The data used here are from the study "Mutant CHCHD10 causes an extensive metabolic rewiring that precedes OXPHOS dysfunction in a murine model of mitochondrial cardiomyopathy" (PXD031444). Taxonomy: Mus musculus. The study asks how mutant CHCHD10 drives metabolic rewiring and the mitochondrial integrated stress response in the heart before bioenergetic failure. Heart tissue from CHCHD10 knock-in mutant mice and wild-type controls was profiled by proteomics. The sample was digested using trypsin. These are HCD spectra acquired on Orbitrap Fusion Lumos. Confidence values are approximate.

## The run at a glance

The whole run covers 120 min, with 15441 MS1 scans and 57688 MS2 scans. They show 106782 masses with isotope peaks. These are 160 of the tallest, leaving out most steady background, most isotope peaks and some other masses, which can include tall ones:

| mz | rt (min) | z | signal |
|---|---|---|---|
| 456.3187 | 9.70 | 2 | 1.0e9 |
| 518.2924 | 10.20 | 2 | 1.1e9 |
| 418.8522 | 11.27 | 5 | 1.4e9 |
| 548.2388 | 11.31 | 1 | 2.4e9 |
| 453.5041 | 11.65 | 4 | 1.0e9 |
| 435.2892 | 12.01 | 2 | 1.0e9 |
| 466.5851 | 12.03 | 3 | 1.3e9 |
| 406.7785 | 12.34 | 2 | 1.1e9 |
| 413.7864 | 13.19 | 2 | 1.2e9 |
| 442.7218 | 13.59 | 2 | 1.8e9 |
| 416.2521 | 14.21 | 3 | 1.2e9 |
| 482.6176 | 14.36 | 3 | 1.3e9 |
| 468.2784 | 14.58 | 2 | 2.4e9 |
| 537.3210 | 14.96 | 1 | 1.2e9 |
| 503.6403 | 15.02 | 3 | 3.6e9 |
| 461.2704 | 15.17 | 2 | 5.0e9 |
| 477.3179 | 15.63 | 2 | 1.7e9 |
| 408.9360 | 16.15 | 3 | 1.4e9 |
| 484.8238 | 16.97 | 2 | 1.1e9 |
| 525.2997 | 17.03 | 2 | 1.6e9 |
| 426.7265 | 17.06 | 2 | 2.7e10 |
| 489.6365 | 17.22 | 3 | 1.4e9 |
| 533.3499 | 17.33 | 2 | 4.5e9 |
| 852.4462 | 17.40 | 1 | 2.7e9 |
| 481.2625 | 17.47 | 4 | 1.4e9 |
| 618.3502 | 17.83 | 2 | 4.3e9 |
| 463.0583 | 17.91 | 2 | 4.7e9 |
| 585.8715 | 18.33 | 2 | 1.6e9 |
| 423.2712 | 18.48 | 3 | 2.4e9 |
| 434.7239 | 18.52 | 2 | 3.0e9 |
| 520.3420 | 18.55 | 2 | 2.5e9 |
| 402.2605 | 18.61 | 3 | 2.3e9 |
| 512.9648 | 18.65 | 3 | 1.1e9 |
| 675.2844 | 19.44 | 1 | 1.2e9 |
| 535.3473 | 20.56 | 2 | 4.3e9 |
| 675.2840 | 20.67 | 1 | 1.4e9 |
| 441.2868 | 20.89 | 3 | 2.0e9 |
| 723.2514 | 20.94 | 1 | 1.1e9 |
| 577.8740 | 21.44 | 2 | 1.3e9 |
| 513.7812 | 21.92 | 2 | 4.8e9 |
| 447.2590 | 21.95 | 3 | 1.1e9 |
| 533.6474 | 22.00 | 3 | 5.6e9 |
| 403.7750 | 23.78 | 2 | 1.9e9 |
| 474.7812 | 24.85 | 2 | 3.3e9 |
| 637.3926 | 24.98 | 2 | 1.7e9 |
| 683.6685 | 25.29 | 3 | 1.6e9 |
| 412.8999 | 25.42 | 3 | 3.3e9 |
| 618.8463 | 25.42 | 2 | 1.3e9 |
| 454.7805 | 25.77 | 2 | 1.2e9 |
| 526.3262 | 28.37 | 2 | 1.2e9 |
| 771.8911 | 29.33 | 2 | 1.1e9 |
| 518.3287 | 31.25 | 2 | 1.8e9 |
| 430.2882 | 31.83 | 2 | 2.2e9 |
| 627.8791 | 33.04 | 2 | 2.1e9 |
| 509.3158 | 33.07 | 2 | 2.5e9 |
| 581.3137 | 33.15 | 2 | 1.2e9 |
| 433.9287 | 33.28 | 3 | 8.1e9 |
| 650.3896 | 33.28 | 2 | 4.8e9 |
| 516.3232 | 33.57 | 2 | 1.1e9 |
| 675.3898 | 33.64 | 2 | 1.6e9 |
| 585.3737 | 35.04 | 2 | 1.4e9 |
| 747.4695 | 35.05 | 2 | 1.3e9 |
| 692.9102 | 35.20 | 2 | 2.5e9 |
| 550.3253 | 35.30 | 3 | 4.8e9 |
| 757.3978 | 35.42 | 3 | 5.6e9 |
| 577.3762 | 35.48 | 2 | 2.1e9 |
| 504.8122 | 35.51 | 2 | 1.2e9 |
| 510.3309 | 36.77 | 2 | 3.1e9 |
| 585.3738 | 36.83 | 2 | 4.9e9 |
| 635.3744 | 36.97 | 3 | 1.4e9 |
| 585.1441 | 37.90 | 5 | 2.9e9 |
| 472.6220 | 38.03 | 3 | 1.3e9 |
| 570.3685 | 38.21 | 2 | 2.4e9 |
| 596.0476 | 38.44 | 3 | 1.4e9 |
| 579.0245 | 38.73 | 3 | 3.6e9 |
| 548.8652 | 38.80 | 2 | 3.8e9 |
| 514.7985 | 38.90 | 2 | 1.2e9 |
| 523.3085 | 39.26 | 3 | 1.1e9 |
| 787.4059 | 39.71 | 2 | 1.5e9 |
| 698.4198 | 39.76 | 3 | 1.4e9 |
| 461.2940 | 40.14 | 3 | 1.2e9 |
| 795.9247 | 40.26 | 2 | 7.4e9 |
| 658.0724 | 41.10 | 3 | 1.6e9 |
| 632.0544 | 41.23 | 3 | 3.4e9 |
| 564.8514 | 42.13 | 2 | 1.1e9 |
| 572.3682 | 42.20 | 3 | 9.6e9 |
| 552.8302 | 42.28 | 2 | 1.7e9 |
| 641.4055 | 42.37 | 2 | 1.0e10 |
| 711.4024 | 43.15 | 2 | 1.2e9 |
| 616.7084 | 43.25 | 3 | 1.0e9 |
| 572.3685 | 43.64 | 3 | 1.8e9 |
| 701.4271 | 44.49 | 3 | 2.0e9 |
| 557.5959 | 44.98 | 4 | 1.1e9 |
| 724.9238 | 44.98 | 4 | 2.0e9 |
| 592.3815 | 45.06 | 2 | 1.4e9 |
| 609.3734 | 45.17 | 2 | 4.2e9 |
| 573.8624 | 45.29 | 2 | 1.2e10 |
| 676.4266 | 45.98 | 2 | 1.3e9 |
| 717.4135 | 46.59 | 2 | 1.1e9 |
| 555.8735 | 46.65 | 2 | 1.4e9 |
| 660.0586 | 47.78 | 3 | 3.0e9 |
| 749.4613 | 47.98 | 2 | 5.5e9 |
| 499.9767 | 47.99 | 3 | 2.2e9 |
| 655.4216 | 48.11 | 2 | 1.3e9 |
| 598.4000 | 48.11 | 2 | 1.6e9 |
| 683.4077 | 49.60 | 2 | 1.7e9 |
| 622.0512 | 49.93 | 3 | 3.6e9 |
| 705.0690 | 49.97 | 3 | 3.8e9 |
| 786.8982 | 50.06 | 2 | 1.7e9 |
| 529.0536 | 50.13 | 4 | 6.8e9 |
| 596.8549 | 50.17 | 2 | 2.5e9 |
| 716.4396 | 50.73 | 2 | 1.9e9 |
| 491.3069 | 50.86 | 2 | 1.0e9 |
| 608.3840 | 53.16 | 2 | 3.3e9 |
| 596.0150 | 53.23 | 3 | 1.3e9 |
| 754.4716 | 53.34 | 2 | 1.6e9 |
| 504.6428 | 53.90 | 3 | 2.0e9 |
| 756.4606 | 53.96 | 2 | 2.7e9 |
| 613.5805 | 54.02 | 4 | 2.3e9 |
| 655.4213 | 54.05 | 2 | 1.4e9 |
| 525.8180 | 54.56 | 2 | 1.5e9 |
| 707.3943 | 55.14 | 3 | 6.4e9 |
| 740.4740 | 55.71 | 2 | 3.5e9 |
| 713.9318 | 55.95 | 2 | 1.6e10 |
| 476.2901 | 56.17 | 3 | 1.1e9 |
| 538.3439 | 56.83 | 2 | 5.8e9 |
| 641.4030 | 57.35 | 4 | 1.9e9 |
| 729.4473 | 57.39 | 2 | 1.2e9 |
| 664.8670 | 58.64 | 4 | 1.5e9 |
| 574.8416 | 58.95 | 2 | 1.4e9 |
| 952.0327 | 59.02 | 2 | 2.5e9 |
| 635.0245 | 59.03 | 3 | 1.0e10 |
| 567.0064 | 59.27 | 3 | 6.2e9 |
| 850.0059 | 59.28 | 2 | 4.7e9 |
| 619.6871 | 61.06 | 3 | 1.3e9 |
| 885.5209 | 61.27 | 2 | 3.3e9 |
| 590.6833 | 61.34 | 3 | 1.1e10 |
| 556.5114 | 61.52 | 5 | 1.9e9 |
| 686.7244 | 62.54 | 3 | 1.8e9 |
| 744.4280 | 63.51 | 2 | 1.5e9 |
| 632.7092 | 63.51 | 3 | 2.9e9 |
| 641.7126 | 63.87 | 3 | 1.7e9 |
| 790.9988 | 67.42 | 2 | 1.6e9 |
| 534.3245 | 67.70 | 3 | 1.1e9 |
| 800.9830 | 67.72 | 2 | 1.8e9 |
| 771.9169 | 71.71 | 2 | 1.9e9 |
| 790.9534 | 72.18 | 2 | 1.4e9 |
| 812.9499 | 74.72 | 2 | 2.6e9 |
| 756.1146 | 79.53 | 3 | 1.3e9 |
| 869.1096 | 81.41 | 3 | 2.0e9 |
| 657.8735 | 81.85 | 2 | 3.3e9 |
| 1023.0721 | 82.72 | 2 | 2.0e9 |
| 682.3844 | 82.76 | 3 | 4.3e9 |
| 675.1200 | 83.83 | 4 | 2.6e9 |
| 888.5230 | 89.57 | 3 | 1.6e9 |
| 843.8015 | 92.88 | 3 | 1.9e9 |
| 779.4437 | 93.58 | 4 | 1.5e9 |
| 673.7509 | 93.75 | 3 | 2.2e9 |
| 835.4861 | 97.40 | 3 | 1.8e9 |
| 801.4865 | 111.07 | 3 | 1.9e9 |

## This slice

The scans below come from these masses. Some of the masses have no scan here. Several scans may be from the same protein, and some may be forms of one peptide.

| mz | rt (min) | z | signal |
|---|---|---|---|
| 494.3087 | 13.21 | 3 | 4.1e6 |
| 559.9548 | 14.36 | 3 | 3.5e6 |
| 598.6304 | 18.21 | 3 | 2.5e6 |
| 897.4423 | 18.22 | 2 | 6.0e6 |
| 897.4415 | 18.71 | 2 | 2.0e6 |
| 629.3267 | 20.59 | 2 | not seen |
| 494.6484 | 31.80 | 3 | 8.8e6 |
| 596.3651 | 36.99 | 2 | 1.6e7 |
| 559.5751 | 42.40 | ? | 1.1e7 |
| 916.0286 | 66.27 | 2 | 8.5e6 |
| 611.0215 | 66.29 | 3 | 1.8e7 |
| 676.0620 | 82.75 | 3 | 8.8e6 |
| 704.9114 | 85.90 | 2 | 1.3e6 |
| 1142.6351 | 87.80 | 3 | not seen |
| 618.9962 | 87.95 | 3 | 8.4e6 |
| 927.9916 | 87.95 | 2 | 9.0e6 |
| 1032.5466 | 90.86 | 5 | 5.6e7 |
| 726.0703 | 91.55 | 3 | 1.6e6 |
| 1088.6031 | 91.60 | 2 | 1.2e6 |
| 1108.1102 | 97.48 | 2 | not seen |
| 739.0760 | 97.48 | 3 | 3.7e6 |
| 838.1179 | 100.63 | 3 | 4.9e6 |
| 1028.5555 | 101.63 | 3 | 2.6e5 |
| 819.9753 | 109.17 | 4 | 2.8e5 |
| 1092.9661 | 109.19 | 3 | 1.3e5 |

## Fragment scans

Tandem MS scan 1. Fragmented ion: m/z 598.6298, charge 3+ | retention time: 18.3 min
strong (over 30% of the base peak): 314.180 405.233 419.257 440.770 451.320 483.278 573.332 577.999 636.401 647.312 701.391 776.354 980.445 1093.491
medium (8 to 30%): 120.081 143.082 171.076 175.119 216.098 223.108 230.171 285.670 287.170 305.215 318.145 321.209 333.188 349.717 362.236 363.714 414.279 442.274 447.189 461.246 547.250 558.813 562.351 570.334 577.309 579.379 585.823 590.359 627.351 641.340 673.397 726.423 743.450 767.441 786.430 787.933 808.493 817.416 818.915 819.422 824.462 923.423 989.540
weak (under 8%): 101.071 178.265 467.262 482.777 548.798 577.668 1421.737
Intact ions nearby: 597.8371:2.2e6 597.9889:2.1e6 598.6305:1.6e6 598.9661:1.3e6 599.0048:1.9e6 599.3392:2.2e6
Assignment: [TMTpro]-GGPGQP[Oxidation]GFEGEQGTR
Confidence: probable
From: Collagen alpha-3(VI) chain (Col6a3, E9PWQ3)
Interpreted peaks:
- imm. Q, 101.071
- imm. F, 120.081
- y1, 175.119
- tag ion, 305.215
- int(P[Oxidation]GF), 318.145
- y3, 333.188
- b1, 362.236
- b2, 419.257
- int(P[Oxidation]GFE), 447.189
- y4, 461.246
- y10^2, 547.250
- b4, 573.332
- y6, 647.312
- a5, 673.397
- b5, 701.391
- y7, 776.354
- y8, 923.423
- y9, 980.445
- y10, 1093.491

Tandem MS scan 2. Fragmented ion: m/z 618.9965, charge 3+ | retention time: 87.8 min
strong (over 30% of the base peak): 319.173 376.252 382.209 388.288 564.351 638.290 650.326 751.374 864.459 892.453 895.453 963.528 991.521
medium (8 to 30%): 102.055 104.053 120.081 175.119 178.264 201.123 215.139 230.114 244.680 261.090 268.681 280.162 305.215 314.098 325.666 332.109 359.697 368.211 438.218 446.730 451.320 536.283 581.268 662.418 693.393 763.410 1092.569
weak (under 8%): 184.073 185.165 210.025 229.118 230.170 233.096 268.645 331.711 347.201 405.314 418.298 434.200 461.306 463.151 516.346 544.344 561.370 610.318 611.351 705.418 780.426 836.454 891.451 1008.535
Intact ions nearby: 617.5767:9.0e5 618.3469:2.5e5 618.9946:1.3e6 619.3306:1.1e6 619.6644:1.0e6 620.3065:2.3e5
Assignment: [TMTpro]-AC[Carbamidomethyl]NLEVILGFDGSR
Confidence: confident
From: Collagen alpha-3(VI) chain (Col6a3, E9PWQ3)
Interpreted peaks:
- imm. E, 102.055
- imm. F, 120.081
- y1, 175.119
- int(EV-28), 201.123
- int(EV), 229.118
- tag ion, 305.215
- y3, 319.173
- b1, 376.252
- y4, 434.200
- b2, 536.283
- y5, 581.268
- y6, 638.290
- b3, 650.326
- y7, 751.374
- b4, 763.410
- y8, 864.459
- b5, 892.453
- y9, 963.528
- b6, 991.521
- y10, 1092.569

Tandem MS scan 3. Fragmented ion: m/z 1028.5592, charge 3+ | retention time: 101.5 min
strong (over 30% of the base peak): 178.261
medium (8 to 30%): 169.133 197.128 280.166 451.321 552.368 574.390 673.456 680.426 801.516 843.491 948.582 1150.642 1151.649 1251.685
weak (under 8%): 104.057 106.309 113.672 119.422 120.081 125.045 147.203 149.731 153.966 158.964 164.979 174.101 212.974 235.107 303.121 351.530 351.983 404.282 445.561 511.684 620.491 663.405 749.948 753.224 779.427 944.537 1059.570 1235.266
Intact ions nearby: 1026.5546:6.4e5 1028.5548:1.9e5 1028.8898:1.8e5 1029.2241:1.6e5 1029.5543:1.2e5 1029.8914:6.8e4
Assignment: [TMTpro]-VGLVQFSDTPVTEFSLDTYQTK[TMTpro]
Confidence: confident
From: Collagen alpha-3(VI) chain (Col6a3, E9PWQ3)
Interpreted peaks:
- imm. F, 120.081
- int(PV-28), 169.133
- int(PV), 197.128
- int(FS), 235.107
- b1, 404.282
- y1, 451.321
- y2, 552.368
- b3, 574.390
- y3-17, 663.405
- b4, 673.456
- y3, 680.426
- b5, 801.516
- y4, 843.491
- y5, 944.537
- b6, 948.582
- y6, 1059.570
- b8, 1150.642
- b8 13C, 1151.649
- b9, 1251.685

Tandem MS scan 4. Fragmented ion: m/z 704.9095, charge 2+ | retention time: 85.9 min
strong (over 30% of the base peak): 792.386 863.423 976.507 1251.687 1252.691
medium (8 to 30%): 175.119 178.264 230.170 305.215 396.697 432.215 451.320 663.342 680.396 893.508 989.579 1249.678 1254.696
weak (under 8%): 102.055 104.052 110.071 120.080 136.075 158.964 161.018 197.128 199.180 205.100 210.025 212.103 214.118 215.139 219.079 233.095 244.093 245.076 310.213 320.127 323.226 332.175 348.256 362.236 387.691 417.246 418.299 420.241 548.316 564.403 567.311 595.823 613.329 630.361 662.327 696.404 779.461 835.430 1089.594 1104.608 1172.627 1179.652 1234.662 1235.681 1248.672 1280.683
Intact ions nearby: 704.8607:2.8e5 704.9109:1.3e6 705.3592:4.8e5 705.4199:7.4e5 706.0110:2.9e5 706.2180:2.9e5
Assignment: [TMTpro]-DFLVNVLER
Confidence: probable
From: Collagen alpha-3(VI) chain (Col6a3, E9PWQ3)
Interpreted peaks:
- imm. E, 102.055
- imm. F, 120.080
- y1, 175.119
- tag ion, 305.215
- y3, 417.246
- b1, 420.241
- b2, 567.311
- y5-17, 613.329
- y5, 630.361
- b3, 680.396
- p-17^2, 696.404
- b4, 779.461
- b5, 893.508
- y8, 989.579

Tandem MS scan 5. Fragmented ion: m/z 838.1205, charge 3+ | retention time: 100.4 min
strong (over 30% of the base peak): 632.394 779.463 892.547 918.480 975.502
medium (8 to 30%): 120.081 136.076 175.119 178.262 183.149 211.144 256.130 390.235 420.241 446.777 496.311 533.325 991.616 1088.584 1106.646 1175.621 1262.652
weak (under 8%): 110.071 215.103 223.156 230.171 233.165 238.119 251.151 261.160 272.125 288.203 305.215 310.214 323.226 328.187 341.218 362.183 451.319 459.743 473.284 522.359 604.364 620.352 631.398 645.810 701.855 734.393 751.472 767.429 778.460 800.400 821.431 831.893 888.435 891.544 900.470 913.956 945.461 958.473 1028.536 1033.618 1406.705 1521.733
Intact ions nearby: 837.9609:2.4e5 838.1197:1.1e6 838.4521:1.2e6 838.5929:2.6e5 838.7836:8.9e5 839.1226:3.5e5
Assignment: [TMTpro]-DIVFLVDGSSSLGPSNFNAIR
Confidence: confident
From: Collagen alpha-3(VI) chain (Col6a3, E9PWQ3)
Interpreted peaks:
- imm. F, 120.081
- y1, 175.119
- int(VD), 215.103
- int(FL-28), 233.165
- int(FL), 261.160
- int(VDG), 272.125
- y2, 288.203
- tag ion, 305.215
- int(LVD), 328.187
- b1, 420.241
- y8^2, 459.743
- y4, 473.284
- b2, 533.325
- y5, 620.352
- b3, 632.394
- y6, 734.393
- a4, 751.472
- b4, 779.463
- y7, 821.431
- b5, 892.547
- y8-18, 900.470
- y8, 918.480
- y9-17, 958.473
- y9, 975.502
- b6, 991.616
- y10, 1088.584
- b7, 1106.646
- y11, 1175.621
- y12, 1262.652
- y14, 1406.705
- y15, 1521.733

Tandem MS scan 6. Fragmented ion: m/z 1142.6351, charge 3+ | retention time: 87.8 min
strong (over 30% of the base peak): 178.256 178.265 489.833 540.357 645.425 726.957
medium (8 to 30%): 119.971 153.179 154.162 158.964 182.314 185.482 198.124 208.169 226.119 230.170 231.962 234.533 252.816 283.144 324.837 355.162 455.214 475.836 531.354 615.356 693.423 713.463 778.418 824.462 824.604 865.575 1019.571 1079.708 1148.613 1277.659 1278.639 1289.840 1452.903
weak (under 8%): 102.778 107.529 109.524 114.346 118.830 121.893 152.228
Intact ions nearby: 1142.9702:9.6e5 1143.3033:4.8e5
Assignment: [TMTpro]-K[TMTpro]QLTPLYPQETQLEEQLYQQALR
Confidence: probable
From: Serine--tRNA ligase, mitochondrial (Sars2, Q9JJL8)
Interpreted peaks:
- int(PQ-28), 198.124
- int(PQ), 226.119
- int(PQE), 355.162
- b3^2, 489.833
- b4-18^2, 531.354
- b4^2, 540.357
- y5, 615.356
- b6^2, 645.425
- b7^2, 726.957
- y6, 778.418
- b2, 865.575
- y8, 1019.571
- b4, 1079.708
- y9, 1148.613
- y10, 1277.659
- b6, 1289.840
- b7, 1452.903

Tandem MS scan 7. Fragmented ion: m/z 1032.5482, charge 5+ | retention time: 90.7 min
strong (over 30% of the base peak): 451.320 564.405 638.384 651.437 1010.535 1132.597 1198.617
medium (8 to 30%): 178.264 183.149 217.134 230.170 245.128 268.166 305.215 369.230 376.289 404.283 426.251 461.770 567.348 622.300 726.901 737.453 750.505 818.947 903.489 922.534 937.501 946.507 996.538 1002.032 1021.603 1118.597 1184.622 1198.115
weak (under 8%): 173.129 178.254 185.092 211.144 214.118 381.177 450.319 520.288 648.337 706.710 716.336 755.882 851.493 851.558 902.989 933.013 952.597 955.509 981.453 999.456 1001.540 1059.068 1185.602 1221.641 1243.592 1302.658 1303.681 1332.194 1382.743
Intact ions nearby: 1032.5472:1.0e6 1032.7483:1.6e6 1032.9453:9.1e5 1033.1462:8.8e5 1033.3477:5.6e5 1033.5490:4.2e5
Assignment: [TMTpro]-VYAVNAVGMSRPSPASQPFMPIGPPGEPTHLAVEDVSDTTVSLK[TMTpro] as its M+1 isotope
Confidence: probable
Interpreted peaks:
- int(PI-28), 183.149
- int(PS), 185.092
- int(PI), 211.144
- int(VN), 214.118
- int(PF-28), 217.134
- int(PF), 245.128
- int(PIG), 268.166
- tag ion, 305.215
- a1, 376.289
- int(PPGE), 381.177
- b1, 404.283
- y1, 451.320
- int(PTHLA), 520.288
- y2, 564.405
- b2, 567.348
- b3, 638.384
- y3, 651.437
- b11^2, 726.901
- b4, 737.453
- y4, 750.505
- b13^2, 818.947
- b5, 851.493
- y5, 851.558
- b15^2, 902.989
- b15^2 13C, 903.489
- b6, 922.534
- b16-18^2, 937.501
- b16^2, 946.507
- y6, 952.597
- b17-18^2, 1001.540
- b17-18^2 13C, 1002.032
- b17^2, 1010.535
- b7, 1021.603
- b18^2, 1059.068
- b19^2, 1132.597
- b20^2, 1198.115
- b20^2 13C, 1198.617

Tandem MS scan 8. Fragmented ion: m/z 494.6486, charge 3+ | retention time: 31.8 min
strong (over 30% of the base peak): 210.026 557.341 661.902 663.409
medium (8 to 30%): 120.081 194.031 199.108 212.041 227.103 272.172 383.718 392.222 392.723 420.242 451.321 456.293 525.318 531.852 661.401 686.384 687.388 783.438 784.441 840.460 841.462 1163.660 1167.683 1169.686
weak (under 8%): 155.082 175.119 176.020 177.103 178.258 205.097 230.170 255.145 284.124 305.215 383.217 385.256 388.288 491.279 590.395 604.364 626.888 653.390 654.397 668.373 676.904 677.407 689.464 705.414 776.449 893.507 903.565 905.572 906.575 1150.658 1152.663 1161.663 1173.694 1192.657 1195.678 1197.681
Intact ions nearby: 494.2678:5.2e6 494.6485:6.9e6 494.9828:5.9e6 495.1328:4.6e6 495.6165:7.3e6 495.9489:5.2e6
Assignment: [TMTpro]-DAITAVRK[TMTpro]
Confidence: probable
From: Collagen alpha-3(VI) chain (Col6a3, E9PWQ3)
Interpreted peaks:
- tag ion, 305.215
- b1, 420.242
- y1, 451.321
- b2, 491.279
- y7^2, 531.852
- y2-17, 590.395
- b3, 604.364
- y3-17, 689.464
- b4, 705.414
- b5, 776.449

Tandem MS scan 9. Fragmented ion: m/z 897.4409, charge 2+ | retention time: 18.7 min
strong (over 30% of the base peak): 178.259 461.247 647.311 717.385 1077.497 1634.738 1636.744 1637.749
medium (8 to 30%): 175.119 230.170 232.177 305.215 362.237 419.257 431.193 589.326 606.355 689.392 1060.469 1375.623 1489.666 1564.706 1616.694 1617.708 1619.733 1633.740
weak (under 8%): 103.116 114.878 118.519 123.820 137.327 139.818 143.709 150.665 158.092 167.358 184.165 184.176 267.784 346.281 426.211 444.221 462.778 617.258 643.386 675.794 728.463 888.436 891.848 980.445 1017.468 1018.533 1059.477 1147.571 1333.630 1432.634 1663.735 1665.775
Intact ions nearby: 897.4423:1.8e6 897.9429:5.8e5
The same neutral mass as scan 1, at another charge and at about the same time. A modification may sit on another residue here, which would move the fragments between the two sites. Shared peaks include that scan's b1, b2, y1, y4, y6 and y9.
Assignment: [TMTpro]-GGP[Oxidation]GQPGFEGEQGTR
Confidence: likely
From: Collagen alpha-3(VI) chain (Col6a3, E9PWQ3), if the peptide is right
Interpreted peaks:
- y1-17, 158.092
- y1, 175.119
- tag ion, 305.215
- b1, 362.237
- b2, 419.257
- int(PGFE), 431.193
- y4-17, 444.221
- y4, 461.247
- b4, 589.326
- int(PGFEGE), 617.258
- y6, 647.311
- a5, 689.392
- b5, 717.385
- p-18^2, 888.436
- y9, 980.445
- b8, 1018.533
- y10-18, 1059.477
- y10-17, 1060.469
- y10, 1077.497
- b9, 1147.571
- b11, 1333.630
- y13, 1375.623
- y14, 1432.634

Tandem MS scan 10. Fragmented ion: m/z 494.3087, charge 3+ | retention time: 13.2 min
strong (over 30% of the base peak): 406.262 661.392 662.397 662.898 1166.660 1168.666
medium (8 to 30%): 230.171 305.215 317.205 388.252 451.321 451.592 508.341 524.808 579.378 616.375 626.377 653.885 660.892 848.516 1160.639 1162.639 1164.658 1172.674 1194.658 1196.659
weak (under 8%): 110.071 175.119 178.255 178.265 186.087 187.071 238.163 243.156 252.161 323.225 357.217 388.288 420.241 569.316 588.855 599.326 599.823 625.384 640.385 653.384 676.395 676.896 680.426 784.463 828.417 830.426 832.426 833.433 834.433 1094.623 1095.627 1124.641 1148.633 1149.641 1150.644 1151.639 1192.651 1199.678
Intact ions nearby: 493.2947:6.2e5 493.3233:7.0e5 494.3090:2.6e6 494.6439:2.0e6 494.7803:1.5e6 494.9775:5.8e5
Assignment: [TMTpro]-TARPATAGK[TMTpro]
Confidence: confident
From: Protein RCC2 (Rcc2, Q8BK67)
Interpreted peaks:
- tag ion, 305.215
- b3^2, 317.205
- b4-17^2, 357.217
- b1, 406.262
- y1, 451.321
- y2, 508.341
- y3, 579.378
- b3-17, 616.375
- y4, 680.426
- b5-17, 784.463
- y6, 848.516

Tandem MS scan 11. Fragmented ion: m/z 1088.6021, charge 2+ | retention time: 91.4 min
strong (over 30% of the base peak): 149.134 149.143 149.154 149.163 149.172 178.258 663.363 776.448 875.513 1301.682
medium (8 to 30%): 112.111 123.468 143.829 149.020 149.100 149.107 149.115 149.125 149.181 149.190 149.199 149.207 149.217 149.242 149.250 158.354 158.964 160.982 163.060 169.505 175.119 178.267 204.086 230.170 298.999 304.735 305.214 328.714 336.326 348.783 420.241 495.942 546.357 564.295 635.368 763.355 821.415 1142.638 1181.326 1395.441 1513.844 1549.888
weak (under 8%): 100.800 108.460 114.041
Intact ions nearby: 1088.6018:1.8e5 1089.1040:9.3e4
Assignment: [TMTpro]-DGSVLVPAALQPYLGTDR
Confidence: probable
From: Serine--tRNA ligase, mitochondrial (Sars2, Q9JJL8)
Interpreted peaks:
- y1, 175.119
- tag ion, 305.214
- b1, 420.241
- b3, 564.295
- a4, 635.368
- b4, 663.363
- b5, 776.448
- y7, 821.415
- b6, 875.513
- y12, 1301.682
- y14, 1513.844

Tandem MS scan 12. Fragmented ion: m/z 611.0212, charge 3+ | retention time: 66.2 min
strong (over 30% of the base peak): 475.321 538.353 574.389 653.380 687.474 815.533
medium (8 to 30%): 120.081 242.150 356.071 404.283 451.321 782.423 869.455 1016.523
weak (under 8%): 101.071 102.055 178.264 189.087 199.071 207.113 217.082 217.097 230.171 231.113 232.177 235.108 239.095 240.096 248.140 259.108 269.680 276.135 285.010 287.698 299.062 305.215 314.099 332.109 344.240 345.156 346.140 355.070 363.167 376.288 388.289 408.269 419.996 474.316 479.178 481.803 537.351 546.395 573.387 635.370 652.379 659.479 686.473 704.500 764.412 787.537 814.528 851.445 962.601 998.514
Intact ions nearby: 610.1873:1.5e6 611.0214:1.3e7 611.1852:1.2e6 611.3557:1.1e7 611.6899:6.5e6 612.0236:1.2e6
Assignment: [TMTpro]-VAVIQFSEDSK[TMTpro]
Confidence: confident
From: Collagen alpha-3(VI) chain (Col6a3, E9PWQ3)
Interpreted peaks:
- imm. Q, 101.071
- imm. E, 102.055
- imm. F, 120.081
- int(SE-28), 189.087
- int(SE-18), 199.071
- int(FS-28), 207.113
- int(SE), 217.082
- int(FS-18), 217.097
- int(FS), 235.108
- int(IQ), 242.150
- int(QF-28), 248.140
- y2^2, 269.680
- int(QF), 276.135
- tag ion, 305.215
- int(SED-18), 314.099
- int(SED), 332.109
- int(QFS-18), 345.156
- int(QFS), 363.167
- a1, 376.288
- b1, 404.283
- y1, 451.321
- b2, 475.321
- int(FSED), 479.178
- y2, 538.353
- a3, 546.395
- b3, 574.389
- y3-18, 635.370
- y3, 653.380
- a4, 659.479
- b4, 687.474
- y4-18, 764.412
- y4, 782.423
- a5, 787.537
- b5, 815.533
- y5-18, 851.445
- y5, 869.455
- b6, 962.601
- y6-18, 998.514
- y6, 1016.523

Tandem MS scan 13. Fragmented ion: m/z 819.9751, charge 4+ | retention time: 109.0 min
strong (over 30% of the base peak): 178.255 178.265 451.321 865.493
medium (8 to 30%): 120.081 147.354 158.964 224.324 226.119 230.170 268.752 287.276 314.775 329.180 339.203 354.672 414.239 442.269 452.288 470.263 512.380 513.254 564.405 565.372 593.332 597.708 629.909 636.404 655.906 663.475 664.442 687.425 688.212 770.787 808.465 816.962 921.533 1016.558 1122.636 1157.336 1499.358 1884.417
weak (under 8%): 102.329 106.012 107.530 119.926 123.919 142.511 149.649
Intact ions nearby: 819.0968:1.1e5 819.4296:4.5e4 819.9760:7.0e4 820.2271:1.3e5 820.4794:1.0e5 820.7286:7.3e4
Assignment: IAEGVPQLLIVLTAEPSGDDVRGPSVVLK[TMTpro]
Confidence: probable
From: Collagen alpha-3(VI) chain (Col6a3, E9PWQ3)
Interpreted peaks:
- int(PQL), 339.203
- a5, 442.269
- y1, 451.321
- int(PQLL), 452.288
- b5, 470.263
- y2, 564.405
- int(PQLLI), 565.372
- y9^2, 629.909
- y3, 663.475
- int(PQLLIV), 664.442
- y10^2, 687.425
- b8, 808.465
- y13^2, 816.962
- y14^2, 865.493
- b9, 921.533

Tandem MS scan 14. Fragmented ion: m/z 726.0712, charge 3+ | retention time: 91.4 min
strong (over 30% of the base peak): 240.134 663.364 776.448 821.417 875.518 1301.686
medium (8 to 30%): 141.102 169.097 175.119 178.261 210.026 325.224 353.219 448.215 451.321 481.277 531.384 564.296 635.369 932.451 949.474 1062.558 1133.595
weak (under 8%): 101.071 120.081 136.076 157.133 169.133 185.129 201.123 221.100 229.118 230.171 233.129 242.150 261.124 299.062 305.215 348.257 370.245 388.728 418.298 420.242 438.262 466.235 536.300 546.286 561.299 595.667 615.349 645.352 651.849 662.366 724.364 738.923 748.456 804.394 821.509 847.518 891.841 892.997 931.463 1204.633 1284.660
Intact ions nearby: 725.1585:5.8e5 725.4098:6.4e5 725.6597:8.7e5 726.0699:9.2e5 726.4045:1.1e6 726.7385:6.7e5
The same neutral mass as scan 11, at another charge and at about the same time. The peaks in common include scan 11's b1, b3, b4, b5, b6, y1, y7 and y12.
Assignment: [TMTpro]-DGSVLVPAALQPYLGTDR
Confidence: confident
From: Serine--tRNA ligase, mitochondrial (Sars2, Q9JJL8)
Interpreted peaks:
- imm. Q, 101.071
- imm. Y, 136.076
- int(PA-28), 141.102
- int(AL-28), 157.133
- int(PA), 169.097
- y1, 175.119
- int(AL), 185.129
- int(PY-28), 233.129
- int(PAA), 240.134
- int(LQ), 242.150
- int(PY), 261.124
- tag ion, 305.215
- int(PAAL), 353.219
- b1, 420.242
- y4, 448.215
- y8-18^2, 466.235
- int(PAALQ), 481.277
- a3, 536.300
- b3-18, 546.286
- y5, 561.299
- b3, 564.296
- a4, 635.369
- b4-18, 645.352
- b4, 663.364
- y6, 724.364
- a5, 748.456
- b5, 776.448
- y7-17, 804.394
- y7, 821.417
- a6, 847.518
- b6, 875.518
- y8-18, 931.463
- y8-17, 932.451
- y8, 949.474
- y9, 1062.558
- y10, 1133.595
- y11, 1204.633
- y12-17, 1284.660
- y12, 1301.686

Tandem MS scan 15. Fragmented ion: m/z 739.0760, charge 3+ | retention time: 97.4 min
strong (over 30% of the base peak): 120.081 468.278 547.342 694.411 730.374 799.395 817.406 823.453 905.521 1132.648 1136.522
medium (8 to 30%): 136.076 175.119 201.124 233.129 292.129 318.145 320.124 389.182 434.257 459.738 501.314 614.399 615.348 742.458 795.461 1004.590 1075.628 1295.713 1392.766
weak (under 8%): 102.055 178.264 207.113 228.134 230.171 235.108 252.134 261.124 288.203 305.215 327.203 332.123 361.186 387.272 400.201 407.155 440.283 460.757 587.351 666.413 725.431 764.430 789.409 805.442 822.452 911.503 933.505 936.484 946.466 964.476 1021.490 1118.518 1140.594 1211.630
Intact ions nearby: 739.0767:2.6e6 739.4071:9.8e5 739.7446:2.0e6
Assignment: [TMTpro]-ELFEPYGAVYQINVLR
Confidence: confident
From: CUGBP Elav-like family member 2 (Celf2, Q9Z0H4)
Interpreted peaks:
- imm. E, 102.055
- imm. F, 120.081
- imm. Y, 136.076
- y1, 175.119
- int(IN), 228.134
- int(PY-28), 233.129
- int(PY), 261.124
- y2, 288.203
- int(YQ), 292.129
- tag ion, 305.215
- int(PYG), 318.145
- int(INV), 327.203
- y3, 387.272
- int(PYGA), 389.182
- b1, 434.257
- y4, 501.314
- b2, 547.342
- y5, 614.399
- a3, 666.413
- b3, 694.411
- y6-17, 725.431
- y6, 742.458
- a4, 795.461
- b4-18, 805.442
- b4, 823.453
- y7, 905.521
- y8, 1004.590
- y9, 1075.628
- y10, 1132.648
- b7, 1140.594
- b8, 1211.630
- y11, 1295.713
- y12, 1392.766

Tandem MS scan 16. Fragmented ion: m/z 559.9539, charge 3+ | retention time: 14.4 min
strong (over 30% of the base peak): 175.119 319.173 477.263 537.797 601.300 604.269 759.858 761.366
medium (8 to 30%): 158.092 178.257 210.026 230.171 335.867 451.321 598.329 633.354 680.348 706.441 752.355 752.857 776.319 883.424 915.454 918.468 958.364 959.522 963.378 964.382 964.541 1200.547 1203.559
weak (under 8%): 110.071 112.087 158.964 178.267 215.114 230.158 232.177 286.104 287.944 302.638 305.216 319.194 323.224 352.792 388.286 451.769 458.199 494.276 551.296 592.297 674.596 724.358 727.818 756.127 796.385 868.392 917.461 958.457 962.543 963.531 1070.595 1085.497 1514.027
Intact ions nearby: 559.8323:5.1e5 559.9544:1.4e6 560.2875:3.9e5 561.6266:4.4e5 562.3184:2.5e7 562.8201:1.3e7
Assignment: [TMTpro]-GDVGIRGDP[Oxidation]GDSGR
Confidence: possible
From: Collagen alpha-3(VI) chain (Col6a3, E9PWQ3), if the peptide is right
Interpreted peaks:
- imm. R-17, 112.087
- y1-17, 158.092
- y1, 175.119
- y2-17, 215.114
- int(GDP[Oxidation]), 286.104
- y6^2, 302.638
- tag ion, 305.216
- y3, 319.173
- b6^2, 451.769
- y9-17^2, 458.199
- b2, 477.263
- b8^2, 537.797
- y12-18^2, 592.297
- y12^2, 601.300
- y6, 604.269
- b4, 633.354
- b11^2, 680.348
- y8, 776.319
- y11-17, 1085.497

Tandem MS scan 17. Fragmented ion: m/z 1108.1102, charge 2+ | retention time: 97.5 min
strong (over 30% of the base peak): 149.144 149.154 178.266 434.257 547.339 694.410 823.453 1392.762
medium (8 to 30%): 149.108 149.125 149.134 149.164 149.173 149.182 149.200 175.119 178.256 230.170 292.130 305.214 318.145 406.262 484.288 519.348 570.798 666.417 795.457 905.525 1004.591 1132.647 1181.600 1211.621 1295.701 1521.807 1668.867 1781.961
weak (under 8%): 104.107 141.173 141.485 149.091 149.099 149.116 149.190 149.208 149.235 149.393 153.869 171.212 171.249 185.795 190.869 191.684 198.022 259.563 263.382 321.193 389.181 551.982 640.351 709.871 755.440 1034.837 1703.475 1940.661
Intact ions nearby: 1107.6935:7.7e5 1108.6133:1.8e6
The same neutral mass as scan 15, at another charge and at about the same time. The peaks in common include that scan's b4, b8, y1, y7, y8, y10, y11 and y12.
Assignment: [TMTpro]-ELFEPYGAVYQINVLR
Confidence: confident
From: CUGBP Elav-like family member 2 (Celf2, Q9Z0H4)
Interpreted peaks:
- y1, 175.119
- int(YQ), 292.130
- tag ion, 305.214
- int(PYG), 318.145
- int(PYGA), 389.181
- a1, 406.262
- b1, 434.257
- y4-17, 484.288
- a2, 519.348
- b2, 547.339
- a3, 666.417
- b3, 694.410
- a4, 795.457
- b4, 823.453
- y7, 905.525
- y8, 1004.591
- y10, 1132.647
- b8, 1211.621
- y11, 1295.701
- y12, 1392.762
- y13, 1521.807
- y14, 1668.867
- y15, 1781.961

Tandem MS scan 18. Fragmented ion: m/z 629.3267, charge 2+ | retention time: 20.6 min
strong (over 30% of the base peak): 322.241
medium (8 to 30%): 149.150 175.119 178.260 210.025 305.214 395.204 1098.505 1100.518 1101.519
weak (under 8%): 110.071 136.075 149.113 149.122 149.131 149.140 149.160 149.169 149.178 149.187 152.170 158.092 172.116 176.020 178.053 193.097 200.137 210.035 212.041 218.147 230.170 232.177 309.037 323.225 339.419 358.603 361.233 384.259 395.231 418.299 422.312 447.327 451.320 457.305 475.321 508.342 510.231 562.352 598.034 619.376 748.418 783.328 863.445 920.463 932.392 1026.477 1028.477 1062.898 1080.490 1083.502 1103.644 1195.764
Assignment: [TMTpro]-GISGEDGYR
Confidence: confident
From: Collagen alpha-3(VI) chain (Col6a3, E9PWQ3)
Interpreted peaks:
- imm. Y, 136.075
- y1-17, 158.092
- y1, 175.119
- tag ion, 305.214
- y3, 395.204
- a2, 447.327
- b2-18, 457.305
- b2, 475.321
- y4, 510.231
- b3, 562.352
- b4, 619.376
- b5, 748.418
- y7, 783.328
- b6, 863.445
- b7, 920.463

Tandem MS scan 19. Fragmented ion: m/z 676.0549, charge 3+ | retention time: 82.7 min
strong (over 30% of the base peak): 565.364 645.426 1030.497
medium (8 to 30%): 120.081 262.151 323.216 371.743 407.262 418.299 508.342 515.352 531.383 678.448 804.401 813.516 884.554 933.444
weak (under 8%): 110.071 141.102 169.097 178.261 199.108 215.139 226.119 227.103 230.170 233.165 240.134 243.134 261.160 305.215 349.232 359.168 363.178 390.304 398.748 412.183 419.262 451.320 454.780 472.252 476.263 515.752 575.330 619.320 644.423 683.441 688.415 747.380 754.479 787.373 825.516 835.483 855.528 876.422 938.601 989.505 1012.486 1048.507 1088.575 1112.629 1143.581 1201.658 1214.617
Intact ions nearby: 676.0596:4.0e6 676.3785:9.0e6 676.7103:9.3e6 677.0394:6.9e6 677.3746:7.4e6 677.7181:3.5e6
Assignment: IEDGVPQHLVLFLGGK[TMTpro]
Confidence: probable
From: Collagen alpha-3(VI) chain (Col6a3, E9PWQ3)
Interpreted peaks:
- imm. H, 110.071
- imm. F, 120.081
- a2, 215.139
- b2, 243.134
- tag ion, 305.215
- int(PQH), 363.178
- y1, 451.320
- int(PQHL), 476.263
- y2, 508.342
- y3, 565.364
- int(PQHLV), 575.330
- y4, 678.448
- int(PQHLVL), 688.415
- y5, 825.516
- b8, 876.422
- y6, 938.601
- b9, 989.505
- b10, 1088.575
- b11, 1201.658

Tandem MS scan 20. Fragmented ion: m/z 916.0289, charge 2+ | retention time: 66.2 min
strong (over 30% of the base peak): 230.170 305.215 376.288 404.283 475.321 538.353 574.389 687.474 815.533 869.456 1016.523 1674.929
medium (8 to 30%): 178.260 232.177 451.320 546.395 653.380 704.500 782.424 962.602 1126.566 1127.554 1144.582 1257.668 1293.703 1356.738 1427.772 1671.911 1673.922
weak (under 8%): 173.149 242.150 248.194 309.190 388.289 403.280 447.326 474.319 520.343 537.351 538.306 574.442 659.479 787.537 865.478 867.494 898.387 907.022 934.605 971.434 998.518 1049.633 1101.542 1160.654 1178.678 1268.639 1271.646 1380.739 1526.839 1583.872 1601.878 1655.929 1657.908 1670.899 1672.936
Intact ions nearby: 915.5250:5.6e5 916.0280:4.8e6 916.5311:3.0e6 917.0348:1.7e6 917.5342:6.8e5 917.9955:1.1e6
Same neutral mass as scan 12, in a different charge state and at about the same time. Recurring here: that scan's b5, b6, y1, y2, y3, y4, y5 and y6.
Assignment: [TMTpro]-VAVIQFSEDSK[TMTpro]
Confidence: confident
From: Collagen alpha-3(VI) chain (Col6a3, E9PWQ3)
Interpreted peaks:
- int(IQ), 242.150
- tag ion, 305.215
- a1, 376.288
- b1, 404.283
- a2, 447.326
- y1, 451.320
- b2, 475.321
- y2-18, 520.343
- y2, 538.353
- a3, 546.395
- b3, 574.389
- y3, 653.380
- a4, 659.479
- b4, 687.474
- y4, 782.424
- a5, 787.537
- b5, 815.533
- y5, 869.456
- p-18^2, 907.022
- a6, 934.605
- b6, 962.602
- y6-18, 998.518
- y6, 1016.523
- b7, 1049.633
- y7-18, 1126.566
- y7-17, 1127.554
- y7, 1144.582
- b8, 1178.678
- y8, 1257.668
- b9, 1293.703
- y9, 1356.738
- b10, 1380.739
- y10, 1427.772

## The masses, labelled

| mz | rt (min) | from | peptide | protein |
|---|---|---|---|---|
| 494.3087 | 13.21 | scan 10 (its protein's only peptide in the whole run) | [TMTpro]-TARPATAGK[TMTpro] | Rcc2 (rests on one peptide) |
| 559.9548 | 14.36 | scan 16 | [TMTpro]-GDVGIRGDP[Oxidation]GDSGR (only a guess) | Col6a3, if the peptide is right |
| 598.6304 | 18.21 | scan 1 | [TMTpro]-GGPGQP[Oxidation]GFEGEQGTR | Col6a3 |
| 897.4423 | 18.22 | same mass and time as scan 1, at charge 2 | [TMTpro]-GGPGQP[Oxidation]GFEGEQGTR | Col6a3 |
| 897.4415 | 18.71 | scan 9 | [TMTpro]-GGP[Oxidation]GQPGFEGEQGTR (uncertain) | Col6a3, if the peptide is right |
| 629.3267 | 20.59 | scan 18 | [TMTpro]-GISGEDGYR | Col6a3 |
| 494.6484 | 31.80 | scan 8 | [TMTpro]-DAITAVRK[TMTpro] | Col6a3 |
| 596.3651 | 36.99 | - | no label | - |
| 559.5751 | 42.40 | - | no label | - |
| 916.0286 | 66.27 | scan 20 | [TMTpro]-VAVIQFSEDSK[TMTpro] | Col6a3 |
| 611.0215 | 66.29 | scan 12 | [TMTpro]-VAVIQFSEDSK[TMTpro] | Col6a3 |
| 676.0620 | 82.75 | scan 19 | IEDGVPQHLVLFLGGK[TMTpro] | Col6a3 |
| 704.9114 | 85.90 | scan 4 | [TMTpro]-DFLVNVLER | Col6a3 |
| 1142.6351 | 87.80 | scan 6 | [TMTpro]-K[TMTpro]QLTPLYPQETQLEEQLYQQALR | Sars2 |
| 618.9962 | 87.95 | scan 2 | [TMTpro]-AC[Carbamidomethyl]NLEVILGFDGSR | Col6a3 |
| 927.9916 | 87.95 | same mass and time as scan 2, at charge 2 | [TMTpro]-AC[Carbamidomethyl]NLEVILGFDGSR | Col6a3 |
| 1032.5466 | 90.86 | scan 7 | [TMTpro]-VYAVNAVGMSRPSPASQPFMPIGPPGEPTHLAVEDVSDTTVSLK[TMTpro] as its M+1 isotope | - |
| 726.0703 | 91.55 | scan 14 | [TMTpro]-DGSVLVPAALQPYLGTDR | Sars2 |
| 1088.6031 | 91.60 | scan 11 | [TMTpro]-DGSVLVPAALQPYLGTDR | Sars2 |
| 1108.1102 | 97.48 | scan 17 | [TMTpro]-ELFEPYGAVYQINVLR | Celf2 |
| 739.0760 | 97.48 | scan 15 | [TMTpro]-ELFEPYGAVYQINVLR | Celf2 |
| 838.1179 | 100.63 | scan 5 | [TMTpro]-DIVFLVDGSSSLGPSNFNAIR | Col6a3 |
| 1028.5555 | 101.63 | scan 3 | [TMTpro]-VGLVQFSDTPVTEFSLDTYQTK[TMTpro] | Col6a3 |
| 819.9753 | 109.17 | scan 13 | IAEGVPQLLIVLTAEPSGDDVRGPSVVLK[TMTpro] | Col6a3 |
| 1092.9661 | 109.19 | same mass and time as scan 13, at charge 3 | IAEGVPQLLIVLTAEPSGDDVRGPSVVLK[TMTpro] | Col6a3 |

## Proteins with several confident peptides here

- Scans 1, 2, 3, 4, 5, 8, 12, 13, 18, 19 and 20: 10 peptides of Collagen alpha-3(VI) chain (Col6a3, E9PWQ3). These scans cover residues 262-270, 444-464, 506-513, 677-698, 1125-1153, 1268-1278, 1533-1548, 1831-1844, 2050-2058 and 2210-2224 of its 3284 residues. Scans 9 and 16 may belong here too.
- Scans 6, 11 and 14: 2 peptides of Serine--tRNA ligase, mitochondrial (Sars2, Q9JJL8). These scans cover residues 147-169 and 472-489 of its 518 residues.